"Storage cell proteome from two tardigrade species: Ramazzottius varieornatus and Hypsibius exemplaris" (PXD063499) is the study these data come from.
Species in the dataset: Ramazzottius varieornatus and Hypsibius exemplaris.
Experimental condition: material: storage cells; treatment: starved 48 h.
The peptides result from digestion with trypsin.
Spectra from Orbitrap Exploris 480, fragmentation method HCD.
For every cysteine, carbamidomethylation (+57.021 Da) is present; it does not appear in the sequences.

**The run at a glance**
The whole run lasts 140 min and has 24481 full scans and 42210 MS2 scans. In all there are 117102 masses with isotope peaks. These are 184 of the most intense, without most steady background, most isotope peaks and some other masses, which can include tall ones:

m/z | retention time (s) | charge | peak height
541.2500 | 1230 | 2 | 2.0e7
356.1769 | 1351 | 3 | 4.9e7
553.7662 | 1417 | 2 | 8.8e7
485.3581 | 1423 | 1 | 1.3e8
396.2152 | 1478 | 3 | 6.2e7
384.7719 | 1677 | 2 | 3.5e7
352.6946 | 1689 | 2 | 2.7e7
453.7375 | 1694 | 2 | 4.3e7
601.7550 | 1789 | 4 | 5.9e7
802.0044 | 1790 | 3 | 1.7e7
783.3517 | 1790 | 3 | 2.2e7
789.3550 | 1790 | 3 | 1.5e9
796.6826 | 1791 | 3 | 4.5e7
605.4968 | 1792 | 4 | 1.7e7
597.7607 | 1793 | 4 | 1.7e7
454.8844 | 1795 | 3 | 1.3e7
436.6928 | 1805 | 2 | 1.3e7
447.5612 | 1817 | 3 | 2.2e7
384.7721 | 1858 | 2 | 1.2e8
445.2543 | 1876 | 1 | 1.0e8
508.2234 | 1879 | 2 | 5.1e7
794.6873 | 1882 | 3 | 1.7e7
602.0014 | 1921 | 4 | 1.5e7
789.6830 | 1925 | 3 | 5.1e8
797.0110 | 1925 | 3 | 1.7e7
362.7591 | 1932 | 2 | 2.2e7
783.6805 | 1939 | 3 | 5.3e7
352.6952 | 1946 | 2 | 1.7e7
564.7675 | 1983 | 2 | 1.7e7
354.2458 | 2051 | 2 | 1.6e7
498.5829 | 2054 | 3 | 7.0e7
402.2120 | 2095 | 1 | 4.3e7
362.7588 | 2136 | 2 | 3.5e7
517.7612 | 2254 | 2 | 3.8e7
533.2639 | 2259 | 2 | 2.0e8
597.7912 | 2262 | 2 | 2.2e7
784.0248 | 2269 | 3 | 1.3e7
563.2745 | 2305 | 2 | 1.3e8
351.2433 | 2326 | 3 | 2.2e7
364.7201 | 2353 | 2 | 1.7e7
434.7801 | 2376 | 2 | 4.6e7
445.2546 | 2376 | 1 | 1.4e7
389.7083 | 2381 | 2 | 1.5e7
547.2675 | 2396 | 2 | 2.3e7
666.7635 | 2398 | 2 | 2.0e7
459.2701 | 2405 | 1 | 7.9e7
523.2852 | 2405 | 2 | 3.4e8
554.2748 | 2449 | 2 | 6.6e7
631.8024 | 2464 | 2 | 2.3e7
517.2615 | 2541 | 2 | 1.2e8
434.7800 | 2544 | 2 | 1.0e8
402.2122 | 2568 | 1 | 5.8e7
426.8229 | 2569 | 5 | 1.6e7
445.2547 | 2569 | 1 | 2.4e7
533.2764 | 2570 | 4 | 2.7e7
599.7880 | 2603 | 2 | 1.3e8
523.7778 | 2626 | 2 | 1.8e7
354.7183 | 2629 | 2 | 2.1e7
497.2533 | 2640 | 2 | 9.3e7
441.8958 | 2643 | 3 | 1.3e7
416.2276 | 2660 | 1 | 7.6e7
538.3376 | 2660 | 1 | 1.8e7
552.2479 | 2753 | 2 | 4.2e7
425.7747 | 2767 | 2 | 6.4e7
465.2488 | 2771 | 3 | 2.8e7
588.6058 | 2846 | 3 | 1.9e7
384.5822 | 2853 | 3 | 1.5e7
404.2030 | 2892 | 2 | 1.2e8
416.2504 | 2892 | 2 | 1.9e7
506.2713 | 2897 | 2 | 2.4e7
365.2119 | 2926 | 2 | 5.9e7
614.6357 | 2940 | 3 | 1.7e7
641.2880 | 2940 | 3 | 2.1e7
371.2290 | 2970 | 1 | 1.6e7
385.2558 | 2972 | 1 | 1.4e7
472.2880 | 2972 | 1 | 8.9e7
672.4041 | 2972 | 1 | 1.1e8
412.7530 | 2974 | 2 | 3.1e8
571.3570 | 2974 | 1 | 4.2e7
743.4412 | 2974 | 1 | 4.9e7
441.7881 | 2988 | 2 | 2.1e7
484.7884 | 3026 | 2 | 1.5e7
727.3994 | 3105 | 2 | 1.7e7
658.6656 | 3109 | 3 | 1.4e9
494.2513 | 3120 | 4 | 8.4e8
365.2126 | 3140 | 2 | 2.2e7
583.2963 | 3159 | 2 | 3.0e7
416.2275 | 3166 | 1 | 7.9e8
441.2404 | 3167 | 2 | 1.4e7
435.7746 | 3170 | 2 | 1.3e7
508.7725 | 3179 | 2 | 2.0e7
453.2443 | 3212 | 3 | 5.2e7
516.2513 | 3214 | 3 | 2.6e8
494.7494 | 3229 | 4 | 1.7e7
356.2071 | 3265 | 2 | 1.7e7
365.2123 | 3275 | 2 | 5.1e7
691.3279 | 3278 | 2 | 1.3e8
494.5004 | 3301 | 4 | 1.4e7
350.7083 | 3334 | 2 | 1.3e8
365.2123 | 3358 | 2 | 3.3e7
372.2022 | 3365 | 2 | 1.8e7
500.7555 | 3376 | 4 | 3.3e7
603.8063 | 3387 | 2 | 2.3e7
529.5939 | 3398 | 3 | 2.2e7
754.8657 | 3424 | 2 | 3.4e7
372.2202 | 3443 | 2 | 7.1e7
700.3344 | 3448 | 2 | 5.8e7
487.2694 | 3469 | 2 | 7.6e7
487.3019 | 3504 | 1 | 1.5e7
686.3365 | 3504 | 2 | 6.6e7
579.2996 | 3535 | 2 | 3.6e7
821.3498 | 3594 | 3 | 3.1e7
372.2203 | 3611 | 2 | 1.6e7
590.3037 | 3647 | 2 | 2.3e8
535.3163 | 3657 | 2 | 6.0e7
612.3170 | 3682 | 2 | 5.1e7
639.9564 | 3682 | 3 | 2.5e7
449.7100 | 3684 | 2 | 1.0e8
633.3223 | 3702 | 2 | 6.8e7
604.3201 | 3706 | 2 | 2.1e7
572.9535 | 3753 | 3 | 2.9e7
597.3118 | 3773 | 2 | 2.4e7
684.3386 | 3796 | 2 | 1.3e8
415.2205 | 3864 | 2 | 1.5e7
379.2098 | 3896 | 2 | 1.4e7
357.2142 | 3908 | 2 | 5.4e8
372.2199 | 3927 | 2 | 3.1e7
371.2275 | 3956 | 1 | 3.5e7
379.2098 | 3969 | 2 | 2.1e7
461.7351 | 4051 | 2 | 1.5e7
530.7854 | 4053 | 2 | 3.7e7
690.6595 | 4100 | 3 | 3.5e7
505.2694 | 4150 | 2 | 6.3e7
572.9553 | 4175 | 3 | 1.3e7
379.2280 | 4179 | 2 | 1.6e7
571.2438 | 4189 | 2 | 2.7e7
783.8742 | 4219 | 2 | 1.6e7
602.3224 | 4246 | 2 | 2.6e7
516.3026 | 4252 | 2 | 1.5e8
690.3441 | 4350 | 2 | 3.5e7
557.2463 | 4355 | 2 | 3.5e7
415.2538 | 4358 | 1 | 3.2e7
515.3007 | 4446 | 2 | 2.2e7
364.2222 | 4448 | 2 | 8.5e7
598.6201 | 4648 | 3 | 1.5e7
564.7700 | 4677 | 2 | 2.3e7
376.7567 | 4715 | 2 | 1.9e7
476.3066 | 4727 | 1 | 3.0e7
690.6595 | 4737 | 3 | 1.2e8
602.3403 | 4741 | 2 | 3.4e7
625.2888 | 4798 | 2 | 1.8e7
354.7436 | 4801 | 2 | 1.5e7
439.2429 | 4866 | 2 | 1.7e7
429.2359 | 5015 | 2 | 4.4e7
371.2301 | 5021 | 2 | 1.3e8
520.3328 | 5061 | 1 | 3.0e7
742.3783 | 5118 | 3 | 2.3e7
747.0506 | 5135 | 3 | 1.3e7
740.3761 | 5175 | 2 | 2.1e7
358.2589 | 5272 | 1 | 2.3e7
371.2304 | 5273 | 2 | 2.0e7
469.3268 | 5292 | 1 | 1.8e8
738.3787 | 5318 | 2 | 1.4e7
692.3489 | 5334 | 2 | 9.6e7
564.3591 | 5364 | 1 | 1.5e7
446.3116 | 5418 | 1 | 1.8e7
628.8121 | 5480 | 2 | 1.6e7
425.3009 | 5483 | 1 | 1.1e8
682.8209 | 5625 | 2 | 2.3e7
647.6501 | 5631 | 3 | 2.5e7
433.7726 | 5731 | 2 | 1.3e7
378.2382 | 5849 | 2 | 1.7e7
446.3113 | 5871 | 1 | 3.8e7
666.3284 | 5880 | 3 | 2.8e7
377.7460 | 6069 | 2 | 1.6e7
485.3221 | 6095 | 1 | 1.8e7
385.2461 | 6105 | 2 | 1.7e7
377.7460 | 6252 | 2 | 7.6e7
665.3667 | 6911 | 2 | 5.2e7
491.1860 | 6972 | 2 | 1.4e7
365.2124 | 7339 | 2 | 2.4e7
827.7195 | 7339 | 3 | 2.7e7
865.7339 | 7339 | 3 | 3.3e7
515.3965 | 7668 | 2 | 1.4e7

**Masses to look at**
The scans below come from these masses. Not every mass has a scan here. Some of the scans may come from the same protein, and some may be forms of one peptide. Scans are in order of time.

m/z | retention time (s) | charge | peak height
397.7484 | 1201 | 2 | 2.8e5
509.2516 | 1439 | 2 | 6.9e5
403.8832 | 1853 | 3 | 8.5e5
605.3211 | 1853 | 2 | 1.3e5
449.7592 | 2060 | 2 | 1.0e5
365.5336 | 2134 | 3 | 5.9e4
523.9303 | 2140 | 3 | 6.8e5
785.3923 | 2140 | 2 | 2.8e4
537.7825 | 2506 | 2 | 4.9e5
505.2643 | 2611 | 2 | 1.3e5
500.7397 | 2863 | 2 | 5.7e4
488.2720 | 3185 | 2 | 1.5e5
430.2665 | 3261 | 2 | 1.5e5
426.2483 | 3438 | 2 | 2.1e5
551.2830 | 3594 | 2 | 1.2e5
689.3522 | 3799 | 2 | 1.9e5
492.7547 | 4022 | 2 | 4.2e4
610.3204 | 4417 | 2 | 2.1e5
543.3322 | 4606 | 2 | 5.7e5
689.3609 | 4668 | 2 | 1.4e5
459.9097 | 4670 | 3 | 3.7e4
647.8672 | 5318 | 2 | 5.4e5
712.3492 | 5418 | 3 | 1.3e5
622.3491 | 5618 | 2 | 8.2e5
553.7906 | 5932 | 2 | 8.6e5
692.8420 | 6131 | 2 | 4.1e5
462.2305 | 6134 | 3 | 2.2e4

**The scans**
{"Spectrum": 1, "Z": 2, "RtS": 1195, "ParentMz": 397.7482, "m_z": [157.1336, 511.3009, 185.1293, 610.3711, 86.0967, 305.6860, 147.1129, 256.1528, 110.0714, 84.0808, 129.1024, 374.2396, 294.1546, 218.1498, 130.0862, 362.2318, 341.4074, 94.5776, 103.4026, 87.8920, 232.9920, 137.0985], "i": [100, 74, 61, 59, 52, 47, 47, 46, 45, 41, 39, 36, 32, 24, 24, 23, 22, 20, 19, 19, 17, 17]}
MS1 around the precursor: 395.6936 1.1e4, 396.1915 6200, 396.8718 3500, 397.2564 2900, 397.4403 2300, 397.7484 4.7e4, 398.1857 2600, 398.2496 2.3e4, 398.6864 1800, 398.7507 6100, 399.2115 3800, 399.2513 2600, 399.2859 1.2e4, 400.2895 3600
Best candidate: ALVHGVAK (prob. 0.95)
Protein: Ribosomal protein L19 (BV898_04922, A0A1W0X151)
Peak assignments: imm. K-NH3 (84.0808), imm. L/I (86.0967), imm. H (110.0714), y(1)-H2O (129.1024), y(1)-NH3 (130.0862), y(1) (147.1129), a(2) (157.1336), b(2) (185.1293), y(2) (218.1498), y(5)^2 (256.1528), internal-VHG (294.1546), y(6)^2 (305.6860), y(7)^2 (362.2318), y(4) (374.2396), y(5) (511.3009), y(6) (610.3711)

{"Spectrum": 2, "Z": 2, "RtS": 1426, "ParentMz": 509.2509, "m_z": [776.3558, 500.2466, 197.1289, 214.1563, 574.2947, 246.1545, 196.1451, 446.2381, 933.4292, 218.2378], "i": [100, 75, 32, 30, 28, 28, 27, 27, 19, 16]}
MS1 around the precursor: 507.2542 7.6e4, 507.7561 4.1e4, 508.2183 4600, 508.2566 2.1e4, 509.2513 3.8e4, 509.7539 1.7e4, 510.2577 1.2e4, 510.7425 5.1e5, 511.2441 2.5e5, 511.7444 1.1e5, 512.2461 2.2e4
Best candidate: QLSDQAEAR (prob. 0.99)
Protein: Ribosomal protein L19 (BV898_04922, A0A1W0X151)
Peak assignments: a(2) (214.1563), y(2) (246.1545), y(4) (446.2381), prec-H2O^2 (500.2466), y(5) (574.2947), y(7) (776.3558)

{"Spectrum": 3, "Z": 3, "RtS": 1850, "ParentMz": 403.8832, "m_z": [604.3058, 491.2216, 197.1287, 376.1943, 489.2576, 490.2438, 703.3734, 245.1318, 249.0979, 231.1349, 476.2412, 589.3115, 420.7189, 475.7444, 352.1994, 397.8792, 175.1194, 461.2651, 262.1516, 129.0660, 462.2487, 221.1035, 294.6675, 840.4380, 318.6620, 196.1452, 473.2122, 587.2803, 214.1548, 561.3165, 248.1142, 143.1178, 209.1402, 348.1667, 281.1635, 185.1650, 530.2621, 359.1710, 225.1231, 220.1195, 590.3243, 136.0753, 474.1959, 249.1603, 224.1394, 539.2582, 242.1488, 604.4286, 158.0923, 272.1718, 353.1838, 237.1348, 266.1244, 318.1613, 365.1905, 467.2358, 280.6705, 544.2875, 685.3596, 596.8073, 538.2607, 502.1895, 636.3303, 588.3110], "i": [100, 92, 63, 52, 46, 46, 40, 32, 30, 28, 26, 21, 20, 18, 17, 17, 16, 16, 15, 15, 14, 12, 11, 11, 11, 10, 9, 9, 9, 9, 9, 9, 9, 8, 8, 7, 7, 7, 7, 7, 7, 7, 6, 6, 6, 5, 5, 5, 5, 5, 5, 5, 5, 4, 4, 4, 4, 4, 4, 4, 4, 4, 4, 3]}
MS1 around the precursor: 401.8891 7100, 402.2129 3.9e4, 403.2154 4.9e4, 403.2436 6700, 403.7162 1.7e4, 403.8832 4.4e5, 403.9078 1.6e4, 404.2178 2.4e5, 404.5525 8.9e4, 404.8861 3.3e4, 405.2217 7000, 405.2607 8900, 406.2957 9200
Best candidate: QIQHVLDNSR (prob. 0.99)
Protein: Alcohol dehydrogenase [NADP(+)] (BV898_05127, A0A1W0X0R8)
Peak assignments: y(1)-NH3 (158.0923), y(1) (175.1194), internal-HV-CO (209.1402), a(2) (214.1548), b(2)-H2O (224.1394), b(2)-NH3 (225.1231), internal-HV (237.1348), b(2) (242.1488), b(4)-H2O^2 (245.1318), y(2) (262.1516), internal-QH (266.1244), b(5)-H2O^2 (294.6675), b(3)-H2O (352.1994), b(3)-NH3 (353.1838), y(3)-NH3 (359.1710), y(3) (376.1943), prec-H2O^3 (397.8792), y(7)^2 (420.7189), y(4)-H2O (473.2122), y(4)-NH3 (474.1959), y(8)-H2O^2 (475.7444), y(8)-NH3^2 (476.2412), b(4)-H2O (489.2576), b(4)-NH3 (490.2438), y(4) (491.2216), y(5)-NH3 (587.2803), b(5)-NH3 (589.3115), y(5) (604.3058), y(6)-H2O (685.3596), y(6) (703.3734), y(7) (840.4380)

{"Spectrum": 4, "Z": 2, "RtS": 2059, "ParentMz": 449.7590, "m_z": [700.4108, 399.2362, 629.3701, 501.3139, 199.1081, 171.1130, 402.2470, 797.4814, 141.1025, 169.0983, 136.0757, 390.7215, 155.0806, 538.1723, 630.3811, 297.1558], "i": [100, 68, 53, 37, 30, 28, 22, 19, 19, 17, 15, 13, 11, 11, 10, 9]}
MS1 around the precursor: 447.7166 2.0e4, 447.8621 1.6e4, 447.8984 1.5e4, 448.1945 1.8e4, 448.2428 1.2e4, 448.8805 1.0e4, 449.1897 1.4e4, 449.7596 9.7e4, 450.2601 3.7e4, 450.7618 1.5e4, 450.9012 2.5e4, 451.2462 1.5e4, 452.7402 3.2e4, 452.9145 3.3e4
Best candidate: TPAQVLNR (prob. 0.99)
Protein: Alcohol dehydrogenase [NADP(+)] (BV898_05127, A0A1W0X0R8)
Peak assignments: internal-PA-CO (141.1025), internal-PA (169.0983), a(2) (171.1130), b(2) (199.1081), internal-PAQ (297.1558), y(7)-NH3^2 (390.7215), y(7)^2 (399.2362), y(3) (402.2470), y(4) (501.3139), y(5) (629.3701), y(6) (700.4108)

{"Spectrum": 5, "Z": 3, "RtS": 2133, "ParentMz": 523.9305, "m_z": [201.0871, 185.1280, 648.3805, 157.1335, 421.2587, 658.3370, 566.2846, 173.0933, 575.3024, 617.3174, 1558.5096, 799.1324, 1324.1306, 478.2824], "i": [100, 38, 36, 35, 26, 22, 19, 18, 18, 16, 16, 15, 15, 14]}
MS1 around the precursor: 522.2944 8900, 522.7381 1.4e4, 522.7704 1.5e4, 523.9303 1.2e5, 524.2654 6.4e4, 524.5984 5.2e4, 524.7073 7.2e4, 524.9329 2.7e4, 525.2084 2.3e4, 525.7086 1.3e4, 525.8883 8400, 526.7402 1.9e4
Best candidate: ALVHGVAKDEETTEA (prob. 0.85)
Protein: Ribosomal protein L19 (BV898_04922, A0A1W0X151)
Peak assignments: a(2) (157.1335), b(2) (185.1280), y(2)-H2O (201.0871), b(4) (421.2587), b(5) (478.2824), b(11)-H2O^2 (566.2846), b(11)^2 (575.3024), b(12)-NH3^2 (617.3174), b(7) (648.3805)

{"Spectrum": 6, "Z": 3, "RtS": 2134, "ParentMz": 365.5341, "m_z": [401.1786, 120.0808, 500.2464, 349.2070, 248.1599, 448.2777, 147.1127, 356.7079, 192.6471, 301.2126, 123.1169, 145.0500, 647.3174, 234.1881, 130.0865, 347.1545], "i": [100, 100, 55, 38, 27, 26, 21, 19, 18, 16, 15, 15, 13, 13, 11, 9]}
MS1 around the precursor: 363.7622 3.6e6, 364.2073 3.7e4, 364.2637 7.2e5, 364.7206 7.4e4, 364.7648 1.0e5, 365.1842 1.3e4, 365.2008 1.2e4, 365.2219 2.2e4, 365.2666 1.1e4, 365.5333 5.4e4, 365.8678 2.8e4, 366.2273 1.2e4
Best candidate: REDVFVTTK (prob. 0.99)
Protein: Alcohol dehydrogenase [NADP(+)] (BV898_05127, A0A1W0X0R8)
Peak assignments: imm. F (120.0808), y(1)-NH3 (130.0865), y(1) (147.1127), y(2) (248.1599), y(3) (349.2070), b(3) (401.1786), y(4) (448.2777), b(4) (500.2464), b(5) (647.3174)

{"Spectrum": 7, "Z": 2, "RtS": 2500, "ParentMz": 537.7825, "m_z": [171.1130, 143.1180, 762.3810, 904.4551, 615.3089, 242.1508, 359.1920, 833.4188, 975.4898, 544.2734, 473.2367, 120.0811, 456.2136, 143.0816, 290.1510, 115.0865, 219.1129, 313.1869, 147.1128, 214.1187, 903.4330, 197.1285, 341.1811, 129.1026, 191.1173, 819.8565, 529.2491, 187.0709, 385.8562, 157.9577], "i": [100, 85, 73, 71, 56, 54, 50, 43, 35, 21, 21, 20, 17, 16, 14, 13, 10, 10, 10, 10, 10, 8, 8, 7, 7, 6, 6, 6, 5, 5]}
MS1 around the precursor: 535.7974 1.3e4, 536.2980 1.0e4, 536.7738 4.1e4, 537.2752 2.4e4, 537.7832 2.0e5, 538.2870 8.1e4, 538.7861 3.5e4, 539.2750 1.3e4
Best candidate: VAAAFAANPDK (prob. 0.99)
Protein: Glycerol-3-phosphate dehydrogenase [NAD(+)] (BV898_11018, A0A1W0WHS5)
Peak assignments: internal-AA-CO (115.0865), imm. F (120.0811), y(1)-H2O (129.1026), internal-AA (143.0816), a(2) (143.1180), y(1) (147.1128), b(2) (171.1130), internal-AF-CO (191.1173), internal-AAA (214.1187), internal-AF (219.1129), b(3) (242.1508), internal-AAF (290.1510), b(4) (313.1869), y(3)-H2O (341.1811), y(3) (359.1920), y(4)-NH3 (456.2136), y(4) (473.2367), y(5) (544.2734), y(6) (615.3089), y(7) (762.3810), y(8) (833.4188), y(9) (904.4551), y(10) (975.4898)

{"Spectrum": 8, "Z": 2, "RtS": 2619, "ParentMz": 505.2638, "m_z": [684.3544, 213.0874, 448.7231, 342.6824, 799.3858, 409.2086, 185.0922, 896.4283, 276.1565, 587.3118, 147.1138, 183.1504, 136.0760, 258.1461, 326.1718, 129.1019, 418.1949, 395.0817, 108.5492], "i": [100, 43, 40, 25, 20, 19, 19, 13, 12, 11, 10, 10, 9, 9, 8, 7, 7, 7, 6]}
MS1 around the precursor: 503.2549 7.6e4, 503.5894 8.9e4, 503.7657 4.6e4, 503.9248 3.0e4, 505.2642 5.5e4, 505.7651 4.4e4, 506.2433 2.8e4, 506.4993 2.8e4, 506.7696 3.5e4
Best candidate: IPDPPVDEK (prob. 0.99)
Protein: Glutaredoxin-related protein 5, mitochondrial (BV898_02525, A0A1W0X8U6)
Peak assignments: y(1)-H2O (129.1019), y(1) (147.1138), a(2) (183.1504), internal-PD-CO (185.0922), internal-PD (213.0874), y(2)-H2O (258.1461), y(2) (276.1565), b(3) (326.1718), y(6)^2 (342.6824), internal-DPPV (409.2086), y(8)^2 (448.7231), y(5) (587.3118), y(6) (684.3544), y(7) (799.3858)

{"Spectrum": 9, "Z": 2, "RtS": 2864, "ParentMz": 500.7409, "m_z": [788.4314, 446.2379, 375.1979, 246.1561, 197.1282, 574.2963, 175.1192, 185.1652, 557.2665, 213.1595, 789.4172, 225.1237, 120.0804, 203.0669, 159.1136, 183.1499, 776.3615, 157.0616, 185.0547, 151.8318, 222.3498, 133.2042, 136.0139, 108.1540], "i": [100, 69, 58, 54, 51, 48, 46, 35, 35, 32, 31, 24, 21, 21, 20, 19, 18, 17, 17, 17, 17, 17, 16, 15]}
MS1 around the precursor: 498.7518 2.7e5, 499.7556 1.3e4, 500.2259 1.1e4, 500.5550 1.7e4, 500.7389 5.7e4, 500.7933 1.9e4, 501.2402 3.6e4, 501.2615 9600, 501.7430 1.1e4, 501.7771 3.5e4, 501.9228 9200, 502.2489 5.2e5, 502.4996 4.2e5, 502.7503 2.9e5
Relative to scan 2, the neutral mass is about 17.02 Da lighter. Recurring here: that scan's y(2), y(4), y(5) and y(7).
Best candidate: [Gln->pyro-Glu]-QLSDQAEAR (prob. 0.99)
Protein: Ribosomal protein L19 (BV898_04922, A0A1W0X151)
Peak assignments: y(1) (175.1192), internal-SD-H2O (185.0547), a(2) (197.1282), internal-SD (203.0669), b(2) (225.1237), y(2) (246.1561), y(3) (375.1979), y(4) (446.2379), y(5)-NH3 (557.2665), y(5) (574.2963), y(7) (776.3615)

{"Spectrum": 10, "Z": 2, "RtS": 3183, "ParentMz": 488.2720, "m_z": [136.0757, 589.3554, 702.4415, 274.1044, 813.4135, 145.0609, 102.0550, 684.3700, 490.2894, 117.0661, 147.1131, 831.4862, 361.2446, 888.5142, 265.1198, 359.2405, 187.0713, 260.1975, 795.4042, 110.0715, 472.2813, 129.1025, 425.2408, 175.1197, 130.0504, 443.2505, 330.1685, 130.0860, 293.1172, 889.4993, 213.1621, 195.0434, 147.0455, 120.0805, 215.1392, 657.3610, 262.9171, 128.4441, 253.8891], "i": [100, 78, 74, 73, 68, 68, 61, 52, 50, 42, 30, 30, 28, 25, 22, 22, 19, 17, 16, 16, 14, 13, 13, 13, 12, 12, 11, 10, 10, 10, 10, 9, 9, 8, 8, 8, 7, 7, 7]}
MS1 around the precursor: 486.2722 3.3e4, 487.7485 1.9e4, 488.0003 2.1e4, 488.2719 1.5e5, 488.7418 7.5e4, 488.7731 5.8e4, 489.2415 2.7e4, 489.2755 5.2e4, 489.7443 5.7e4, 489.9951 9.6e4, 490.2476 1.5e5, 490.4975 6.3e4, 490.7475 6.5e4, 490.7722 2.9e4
Best candidate: SGELVETLK (prob. 0.99)
Protein: Glutaredoxin-related protein 5, mitochondrial (BV898_02525, A0A1W0X8U6)
Peak assignments: imm. E (102.0550), a(2) (117.0661), y(1)-H2O (129.1025), y(1)-NH3 (130.0860), b(2) (145.0609), y(1) (147.1131), internal-GE (187.0713), internal-LV (213.1621), internal-TL (215.1392), y(2) (260.1975), b(3) (274.1044), internal-VET (330.1685), y(3) (361.2446), internal-LVET (443.2505), y(4)-H2O (472.2813), y(4) (490.2894), y(5) (589.3554), y(6) (702.4415), y(7) (831.4862), y(8) (888.5142)

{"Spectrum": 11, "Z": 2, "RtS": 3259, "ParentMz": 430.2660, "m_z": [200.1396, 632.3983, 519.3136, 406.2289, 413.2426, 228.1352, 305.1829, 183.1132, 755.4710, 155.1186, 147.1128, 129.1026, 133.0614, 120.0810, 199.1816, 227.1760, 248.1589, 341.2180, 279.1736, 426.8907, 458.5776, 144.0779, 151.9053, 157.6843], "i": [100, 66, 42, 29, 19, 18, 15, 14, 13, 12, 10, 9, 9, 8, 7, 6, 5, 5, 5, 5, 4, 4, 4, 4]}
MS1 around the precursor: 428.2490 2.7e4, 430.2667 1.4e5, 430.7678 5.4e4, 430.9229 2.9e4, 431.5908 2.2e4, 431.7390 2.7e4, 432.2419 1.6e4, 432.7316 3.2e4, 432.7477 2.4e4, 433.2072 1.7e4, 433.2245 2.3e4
Best candidate: NLLLTGTK (prob. 0.99)
Protein: Xanthine dehydrogenase (BV898_07546, A0A1W0WT67)
Peak assignments: y(1)-H2O (129.1026), y(1) (147.1128), internal-LL-CO (199.1816), a(2) (200.1396), internal-LL (227.1760), b(2) (228.1352), y(2) (248.1589), y(3) (305.1829), b(3) (341.2180), y(4) (406.2289), y(5) (519.3136), y(6) (632.3983)

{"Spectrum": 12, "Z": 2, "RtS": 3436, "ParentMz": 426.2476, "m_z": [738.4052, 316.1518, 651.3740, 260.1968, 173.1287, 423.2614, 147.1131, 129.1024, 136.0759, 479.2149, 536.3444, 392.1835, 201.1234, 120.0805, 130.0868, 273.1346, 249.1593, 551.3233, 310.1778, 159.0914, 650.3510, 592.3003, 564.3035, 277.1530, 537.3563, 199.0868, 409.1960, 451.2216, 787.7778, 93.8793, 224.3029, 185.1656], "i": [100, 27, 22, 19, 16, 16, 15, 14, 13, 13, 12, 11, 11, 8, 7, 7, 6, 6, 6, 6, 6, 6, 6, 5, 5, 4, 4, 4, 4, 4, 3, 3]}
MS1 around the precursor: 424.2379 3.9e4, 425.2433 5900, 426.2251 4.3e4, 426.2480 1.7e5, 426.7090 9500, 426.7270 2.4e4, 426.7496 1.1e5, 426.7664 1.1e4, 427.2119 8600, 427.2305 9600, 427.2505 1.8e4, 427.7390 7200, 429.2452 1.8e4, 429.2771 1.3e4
Best candidate: ISDLYLK (prob. 0.99)
Protein: Xanthine dehydrogenase (BV898_07546, A0A1W0WT67)
Peak assignments: y(1)-H2O (129.1024), y(1)-NH3 (130.0868), imm. Y (136.0759), y(1) (147.1131), a(2) (173.1287), b(2) (201.1234), internal-LY-CO (249.1593), y(2) (260.1968), internal-LY (277.1530), b(3) (316.1518), internal-DLY (392.1835), y(3) (423.2614), internal-SDLY (479.2149), y(4) (536.3444), a(5) (564.3035), b(5) (592.3003), y(5) (651.3740), y(6) (738.4052)

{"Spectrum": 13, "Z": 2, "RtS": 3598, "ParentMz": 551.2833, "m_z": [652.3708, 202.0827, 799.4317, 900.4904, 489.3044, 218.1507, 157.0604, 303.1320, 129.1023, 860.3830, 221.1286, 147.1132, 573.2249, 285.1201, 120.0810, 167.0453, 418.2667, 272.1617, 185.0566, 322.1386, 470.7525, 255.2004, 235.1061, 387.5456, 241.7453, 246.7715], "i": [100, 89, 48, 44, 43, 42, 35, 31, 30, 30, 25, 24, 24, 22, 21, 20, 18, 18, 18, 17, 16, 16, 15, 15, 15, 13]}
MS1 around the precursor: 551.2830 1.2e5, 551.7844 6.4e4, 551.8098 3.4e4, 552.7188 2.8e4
Best candidate: SNTFYASIAK (prob. 0.99)
Protein: Medium-chain specific acyl-CoA dehydrogenase, mitochondrial (BV898_17304, A0A9X6NF64)
Peak assignments: imm. F (120.0810), y(1)-H2O (129.1023), y(1) (147.1132), b(2)-NH3 (185.0566), b(2) (202.0827), y(2) (218.1507), internal-YA (235.1061), internal-ASI (272.1617), b(3)-H2O (285.1201), b(3) (303.1320), internal-YAS (322.1386), y(4) (418.2667), y(5) (489.3044), y(6) (652.3708), y(7) (799.4317), y(8) (900.4904)

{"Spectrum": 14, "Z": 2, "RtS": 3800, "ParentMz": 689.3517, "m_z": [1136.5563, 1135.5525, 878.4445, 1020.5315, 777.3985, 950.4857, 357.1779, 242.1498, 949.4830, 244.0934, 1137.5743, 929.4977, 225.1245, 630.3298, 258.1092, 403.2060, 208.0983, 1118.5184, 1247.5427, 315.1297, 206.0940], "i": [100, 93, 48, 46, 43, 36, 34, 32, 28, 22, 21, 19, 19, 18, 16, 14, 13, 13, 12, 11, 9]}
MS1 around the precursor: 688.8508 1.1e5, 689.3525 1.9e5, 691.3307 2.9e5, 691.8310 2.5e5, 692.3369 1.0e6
Best candidate: LQDAATFNLNNR selected as M+1 (prob. 0.99)
Protein: Xanthine dehydrogenase (BV898_07546, A0A1W0WT67)
Peak assignments: b(2)-NH3 (225.1245), b(2) (242.1498), internal-QD (244.0934), internal-DAA (258.1092), internal-QDA (315.1297), b(3) (357.1779), y(3) (403.2060), y(5) (630.3298), y(6) (777.3985), y(7) (878.4445), y(8) (949.4830), y(8) isotope (950.4857), y(9) (1020.5315), y(10)-NH3 (1118.5184), y(10) (1135.5525), y(10) isotope (1136.5563)

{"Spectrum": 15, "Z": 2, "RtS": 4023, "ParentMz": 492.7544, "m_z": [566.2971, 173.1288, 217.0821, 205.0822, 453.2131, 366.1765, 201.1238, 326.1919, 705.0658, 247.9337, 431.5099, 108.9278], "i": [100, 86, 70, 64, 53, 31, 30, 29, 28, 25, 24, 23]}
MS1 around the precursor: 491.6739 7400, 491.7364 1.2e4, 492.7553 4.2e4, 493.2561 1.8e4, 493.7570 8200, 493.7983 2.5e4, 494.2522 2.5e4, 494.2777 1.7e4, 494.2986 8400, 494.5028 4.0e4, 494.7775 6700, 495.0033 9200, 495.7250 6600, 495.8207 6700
Best candidate: SIDHLITDA (prob. 0.99)
Protein: arginine kinase (BV898_02521, A0A1W0X8C5)
Peak assignments: a(2) (173.1288), b(2) (201.1238), y(2) (205.0822), internal-TD (217.0821), internal-IDH (366.1765), b(4) (453.2131), b(5) (566.2971)

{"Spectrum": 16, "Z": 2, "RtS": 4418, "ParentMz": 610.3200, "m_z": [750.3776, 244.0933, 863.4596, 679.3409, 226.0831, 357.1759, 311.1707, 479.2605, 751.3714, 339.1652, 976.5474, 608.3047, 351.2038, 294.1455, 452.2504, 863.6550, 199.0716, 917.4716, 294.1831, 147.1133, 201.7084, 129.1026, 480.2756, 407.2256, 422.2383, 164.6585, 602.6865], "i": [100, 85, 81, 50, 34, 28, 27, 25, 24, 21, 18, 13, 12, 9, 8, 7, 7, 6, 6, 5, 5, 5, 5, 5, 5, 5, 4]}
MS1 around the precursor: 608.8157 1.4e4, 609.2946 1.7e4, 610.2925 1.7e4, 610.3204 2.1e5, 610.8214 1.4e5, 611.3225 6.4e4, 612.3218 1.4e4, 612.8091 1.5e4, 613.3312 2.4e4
Best candidate: ENILAAEGAGFK (prob. 0.99)
Protein: Medium-chain specific acyl-CoA dehydrogenase, mitochondrial (BV898_17304, A0A9X6NF64)
Peak assignments: y(1)-H2O (129.1026), y(1) (147.1133), b(2)-H2O (226.0831), b(2) (244.0933), y(2) (294.1831), b(3)-H2O (339.1652), y(3) (351.2038), b(3) (357.1759), y(4) (422.2383), b(4)-H2O (452.2504), y(5) (479.2605), y(6) (608.3047), y(7) (679.3409), y(8) (750.3776), y(9) (863.4596), y(10) (976.5474)

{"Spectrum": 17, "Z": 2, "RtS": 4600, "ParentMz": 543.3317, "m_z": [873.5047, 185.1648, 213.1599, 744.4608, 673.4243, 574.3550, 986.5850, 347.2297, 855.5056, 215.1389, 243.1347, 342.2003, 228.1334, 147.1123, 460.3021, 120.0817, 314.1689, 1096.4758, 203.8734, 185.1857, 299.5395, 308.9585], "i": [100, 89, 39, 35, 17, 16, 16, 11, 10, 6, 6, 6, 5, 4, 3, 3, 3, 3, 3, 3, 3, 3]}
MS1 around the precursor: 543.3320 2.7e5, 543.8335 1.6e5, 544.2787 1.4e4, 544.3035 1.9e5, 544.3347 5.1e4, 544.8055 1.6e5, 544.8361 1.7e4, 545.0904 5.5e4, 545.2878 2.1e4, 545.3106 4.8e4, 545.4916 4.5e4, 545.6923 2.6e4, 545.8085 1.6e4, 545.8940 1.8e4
Best candidate: VLEAVNLSLK (prob. 0.99)
Protein: Alcohol dehydrogenase [NADP(+)] (BV898_05127, A0A1W0X0R8)
Peak assignments: y(1) (147.1123), a(2) (185.1648), b(2) (213.1599), internal-LE-CO (215.1389), internal-NL (228.1334), internal-LE (243.1347), internal-LEA (314.1689), b(3) (342.2003), y(3) (347.2297), y(5) (574.3550), y(6) (673.4243), y(7) (744.4608), y(8) (873.5047), y(9) (986.5850)

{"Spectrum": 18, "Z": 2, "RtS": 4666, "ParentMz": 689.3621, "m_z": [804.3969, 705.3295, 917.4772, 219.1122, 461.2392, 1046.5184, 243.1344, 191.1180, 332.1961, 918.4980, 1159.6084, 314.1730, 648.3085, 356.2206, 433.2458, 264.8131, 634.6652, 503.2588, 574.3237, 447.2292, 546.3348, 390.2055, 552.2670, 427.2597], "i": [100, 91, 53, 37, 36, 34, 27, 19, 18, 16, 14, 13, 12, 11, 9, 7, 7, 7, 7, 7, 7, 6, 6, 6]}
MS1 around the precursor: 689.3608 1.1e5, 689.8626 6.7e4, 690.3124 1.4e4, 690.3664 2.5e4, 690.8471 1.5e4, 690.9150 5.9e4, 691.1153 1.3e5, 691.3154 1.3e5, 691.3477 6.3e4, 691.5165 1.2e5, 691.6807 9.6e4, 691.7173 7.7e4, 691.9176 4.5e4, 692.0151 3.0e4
Best candidate: FALEIVGNSANSR (prob. 0.99)
Protein: Xanthine dehydrogenase (BV898_07546, A0A1W0WT67)
Peak assignments: a(2) (191.1180), b(2) (219.1122), internal-LE (243.1344), internal-ALE (314.1730), b(3) (332.1961), internal-LEI (356.2206), a(4) (433.2458), y(4) (447.2292), b(4) (461.2392), b(5) (574.3237), y(6) (648.3085), y(7) (705.3295), y(8) (804.3969), y(9) (917.4772), y(10) (1046.5184), y(11) (1159.6084)

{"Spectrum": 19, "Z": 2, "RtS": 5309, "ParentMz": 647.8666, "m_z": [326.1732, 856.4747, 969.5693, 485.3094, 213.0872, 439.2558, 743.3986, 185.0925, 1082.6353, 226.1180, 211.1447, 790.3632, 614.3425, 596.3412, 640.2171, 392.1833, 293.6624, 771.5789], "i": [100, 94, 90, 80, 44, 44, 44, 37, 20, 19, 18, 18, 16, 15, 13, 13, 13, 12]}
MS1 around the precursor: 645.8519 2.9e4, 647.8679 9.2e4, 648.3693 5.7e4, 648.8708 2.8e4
Best candidate: DPILLEEPQLK (prob. 0.99)
Protein: Alcohol dehydrogenase [NADP(+)] (BV898_05127, A0A1W0X0R8)
Peak assignments: a(2) (185.0925), internal-PI (211.1447), b(2) (213.0872), internal-PQ (226.1180), b(3) (326.1732), b(4) (439.2558), y(4) (485.3094), y(5)-H2O (596.3412), y(5) (614.3425), y(6) (743.3986), y(7) (856.4747), y(8) (969.5693), y(9) (1082.6353)

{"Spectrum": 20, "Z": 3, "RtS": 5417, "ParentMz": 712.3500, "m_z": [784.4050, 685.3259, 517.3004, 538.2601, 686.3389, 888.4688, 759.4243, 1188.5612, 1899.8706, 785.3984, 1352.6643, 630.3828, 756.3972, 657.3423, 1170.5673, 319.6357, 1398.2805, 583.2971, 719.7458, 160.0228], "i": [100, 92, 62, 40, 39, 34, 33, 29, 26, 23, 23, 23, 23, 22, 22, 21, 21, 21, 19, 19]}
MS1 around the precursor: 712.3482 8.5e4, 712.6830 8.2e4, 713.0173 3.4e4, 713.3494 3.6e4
Best candidate: HIDTAFVYGNEEEIGEALK (prob. 0.90)
Protein: Alcohol dehydrogenase [NADP(+)] (BV898_05127, A0A1W0X0R8)
Peak assignments: y(5) (517.3004), b(5) (538.2601), y(6) (630.3828), b(6) (685.3259), y(7) (759.4243), b(7) (784.4050), y(8) (888.4688), y(11)-H2O (1170.5673), y(11) (1188.5612)

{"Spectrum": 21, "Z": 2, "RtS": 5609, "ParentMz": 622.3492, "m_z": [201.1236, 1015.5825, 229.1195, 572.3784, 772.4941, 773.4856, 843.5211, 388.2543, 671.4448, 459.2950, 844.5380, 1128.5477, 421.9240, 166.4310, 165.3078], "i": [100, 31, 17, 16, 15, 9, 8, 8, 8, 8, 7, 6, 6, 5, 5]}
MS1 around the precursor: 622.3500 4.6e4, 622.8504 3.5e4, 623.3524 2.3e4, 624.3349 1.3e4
Best candidate: DIGDATVLAGALK (prob. 0.99)
Protein: Xanthine dehydrogenase (BV898_07546, A0A1W0WT67)
Peak assignments: a(2) (201.1236), b(2) (229.1195), y(4) (388.2543), y(5) (459.2950), y(6) (572.3784), y(7) (671.4448), y(8) (772.4941), y(9) (843.5211), y(11) (1015.5825)

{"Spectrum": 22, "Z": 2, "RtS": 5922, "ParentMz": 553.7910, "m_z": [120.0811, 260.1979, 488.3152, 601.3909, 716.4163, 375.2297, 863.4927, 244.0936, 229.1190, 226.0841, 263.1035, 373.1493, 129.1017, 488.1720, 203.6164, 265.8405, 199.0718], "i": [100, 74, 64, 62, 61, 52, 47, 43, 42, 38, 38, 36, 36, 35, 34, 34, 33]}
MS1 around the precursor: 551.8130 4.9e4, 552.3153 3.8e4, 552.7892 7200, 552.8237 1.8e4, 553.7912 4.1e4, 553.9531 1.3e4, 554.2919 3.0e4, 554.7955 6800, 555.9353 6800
Best candidate: ENFDILDLK (prob. 0.99)
Protein: Alcohol dehydrogenase [NADP(+)] (BV898_05127, A0A1W0X0R8)
Peak assignments: imm. F (120.0811), y(1)-H2O (129.1017), b(2)-H2O (226.0841), internal-DI (229.1190), b(2) (244.0936), y(2) (260.1979), internal-FD (263.1035), b(3)-H2O (373.1493), y(3) (375.2297), b(4)-H2O (488.1720), y(4) (488.3152), y(5) (601.3909), y(6) (716.4163), y(7) (863.4927)

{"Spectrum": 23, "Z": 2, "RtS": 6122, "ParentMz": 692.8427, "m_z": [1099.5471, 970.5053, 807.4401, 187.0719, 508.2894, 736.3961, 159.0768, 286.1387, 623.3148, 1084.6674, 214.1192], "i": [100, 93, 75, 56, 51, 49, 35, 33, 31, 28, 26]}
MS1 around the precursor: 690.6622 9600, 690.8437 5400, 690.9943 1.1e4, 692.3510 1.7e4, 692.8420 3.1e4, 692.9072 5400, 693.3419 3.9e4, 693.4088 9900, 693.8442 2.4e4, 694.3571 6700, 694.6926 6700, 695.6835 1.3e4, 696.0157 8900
Best candidate: DAVEYALDLGYR (prob. 0.99)
Protein: Alcohol dehydrogenase [NADP(+)] (BV898_05127, A0A1W0X0R8)
Peak assignments: a(2) (159.0768), b(2) (187.0719), b(3) (286.1387), y(4) (508.2894), y(5) (623.3148), y(6) (736.3961), y(7) (807.4401), y(8) (970.5053), y(9) (1099.5471)

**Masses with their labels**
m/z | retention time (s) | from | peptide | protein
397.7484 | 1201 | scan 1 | ALVHGVAK | Ribosomal protein L19 (A0A1W0X151)
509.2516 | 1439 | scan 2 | QLSDQAEAR | Ribosomal protein L19 (A0A1W0X151)
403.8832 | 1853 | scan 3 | QIQHVLDNSR | Alcohol dehydrogenase [NADP(+)] (A0A1W0X0R8)
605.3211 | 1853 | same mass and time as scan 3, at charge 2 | QIQHVLDNSR | Alcohol dehydrogenase [NADP(+)] (A0A1W0X0R8)
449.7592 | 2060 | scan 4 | TPAQVLNR | Alcohol dehydrogenase [NADP(+)] (A0A1W0X0R8)
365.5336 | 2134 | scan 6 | REDVFVTTK | Alcohol dehydrogenase [NADP(+)] (A0A1W0X0R8)
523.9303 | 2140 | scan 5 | ALVHGVAKDEETTEA | Ribosomal protein L19 (A0A1W0X151)
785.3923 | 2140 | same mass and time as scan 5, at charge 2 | ALVHGVAKDEETTEA | Ribosomal protein L19 (A0A1W0X151)
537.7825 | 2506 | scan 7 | VAAAFAANPDK | Glycerol-3-phosphate dehydrogenase [NAD(+)] (A0A1W0WHS5)
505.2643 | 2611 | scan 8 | IPDPPVDEK | Glutaredoxin-related protein 5, mitochondrial (A0A1W0X8U6)
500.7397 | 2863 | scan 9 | [Gln->pyro-Glu]-QLSDQAEAR | Ribosomal protein L19 (A0A1W0X151)
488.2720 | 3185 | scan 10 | SGELVETLK | Glutaredoxin-related protein 5, mitochondrial (A0A1W0X8U6)
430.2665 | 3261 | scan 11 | NLLLTGTK | Xanthine dehydrogenase (A0A1W0WT67)
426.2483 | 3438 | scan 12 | ISDLYLK | Xanthine dehydrogenase (A0A1W0WT67)
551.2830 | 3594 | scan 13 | SNTFYASIAK | Medium-chain specific acyl-CoA dehydrogenase, mitochondrial (A0A9X6NF64)
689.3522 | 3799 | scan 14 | LQDAATFNLNNR selected as M+1 | Xanthine dehydrogenase (A0A1W0WT67)
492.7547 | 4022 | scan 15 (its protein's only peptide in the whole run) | SIDHLITDA | arginine kinase (A0A1W0X8C5) (rests on one peptide)
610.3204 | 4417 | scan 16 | ENILAAEGAGFK | Medium-chain specific acyl-CoA dehydrogenase, mitochondrial (A0A9X6NF64)
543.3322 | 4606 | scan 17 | VLEAVNLSLK | Alcohol dehydrogenase [NADP(+)] (A0A1W0X0R8)
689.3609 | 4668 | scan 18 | FALEIVGNSANSR | Xanthine dehydrogenase (A0A1W0WT67)
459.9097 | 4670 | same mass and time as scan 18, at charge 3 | FALEIVGNSANSR | Xanthine dehydrogenase (A0A1W0WT67)
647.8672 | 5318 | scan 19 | DPILLEEPQLK | Alcohol dehydrogenase [NADP(+)] (A0A1W0X0R8)
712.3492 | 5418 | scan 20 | HIDTAFVYGNEEEIGEALK | Alcohol dehydrogenase [NADP(+)] (A0A1W0X0R8)
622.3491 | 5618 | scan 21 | DIGDATVLAGALK | Xanthine dehydrogenase (A0A1W0WT67)
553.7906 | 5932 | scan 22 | ENFDILDLK | Alcohol dehydrogenase [NADP(+)] (A0A1W0X0R8)
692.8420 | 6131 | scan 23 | DAVEYALDLGYR | Alcohol dehydrogenase [NADP(+)] (A0A1W0X0R8)
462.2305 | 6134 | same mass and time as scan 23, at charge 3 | DAVEYALDLGYR | Alcohol dehydrogenase [NADP(+)] (A0A1W0X0R8)

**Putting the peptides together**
- Scans 1, 2, 5 and 9: 3 peptides of Ribosomal protein L19 (BV898_04922, A0A1W0X151). These scans cover residues 206-214 and 235-249 of its 249 residues.
- Scans 3, 4, 6, 17, 19, 20, 22 and 23: 8 peptides of Alcohol dehydrogenase [NADP(+)] (BV898_05127, A0A1W0X0R8). These scans cover residues 137-167, 177-185, 196-205, 275-284, 332-342, 351-358 and 379-387 of its 423 residues.
- Scans 8 and 10: 2 peptides of Glutaredoxin-related protein 5, mitochondrial (BV898_02525, A0A1W0X8U6). These scans cover residues 103-111 and 119-127 of its 138 residues.
- Scans 11, 12, 14, 18 and 21: 5 peptides of Xanthine dehydrogenase (BV898_07546, A0A1W0WT67). These scans cover residues 32-39, 269-275, 463-475, 506-518 and 953-964 of its 1282 residues.
- Scans 13 and 16: 2 peptides of Medium-chain specific acyl-CoA dehydrogenase, mitochondrial (BV898_17304, A0A9X6NF64). These scans cover residues 270-281 and 359-368 of its 433 residues.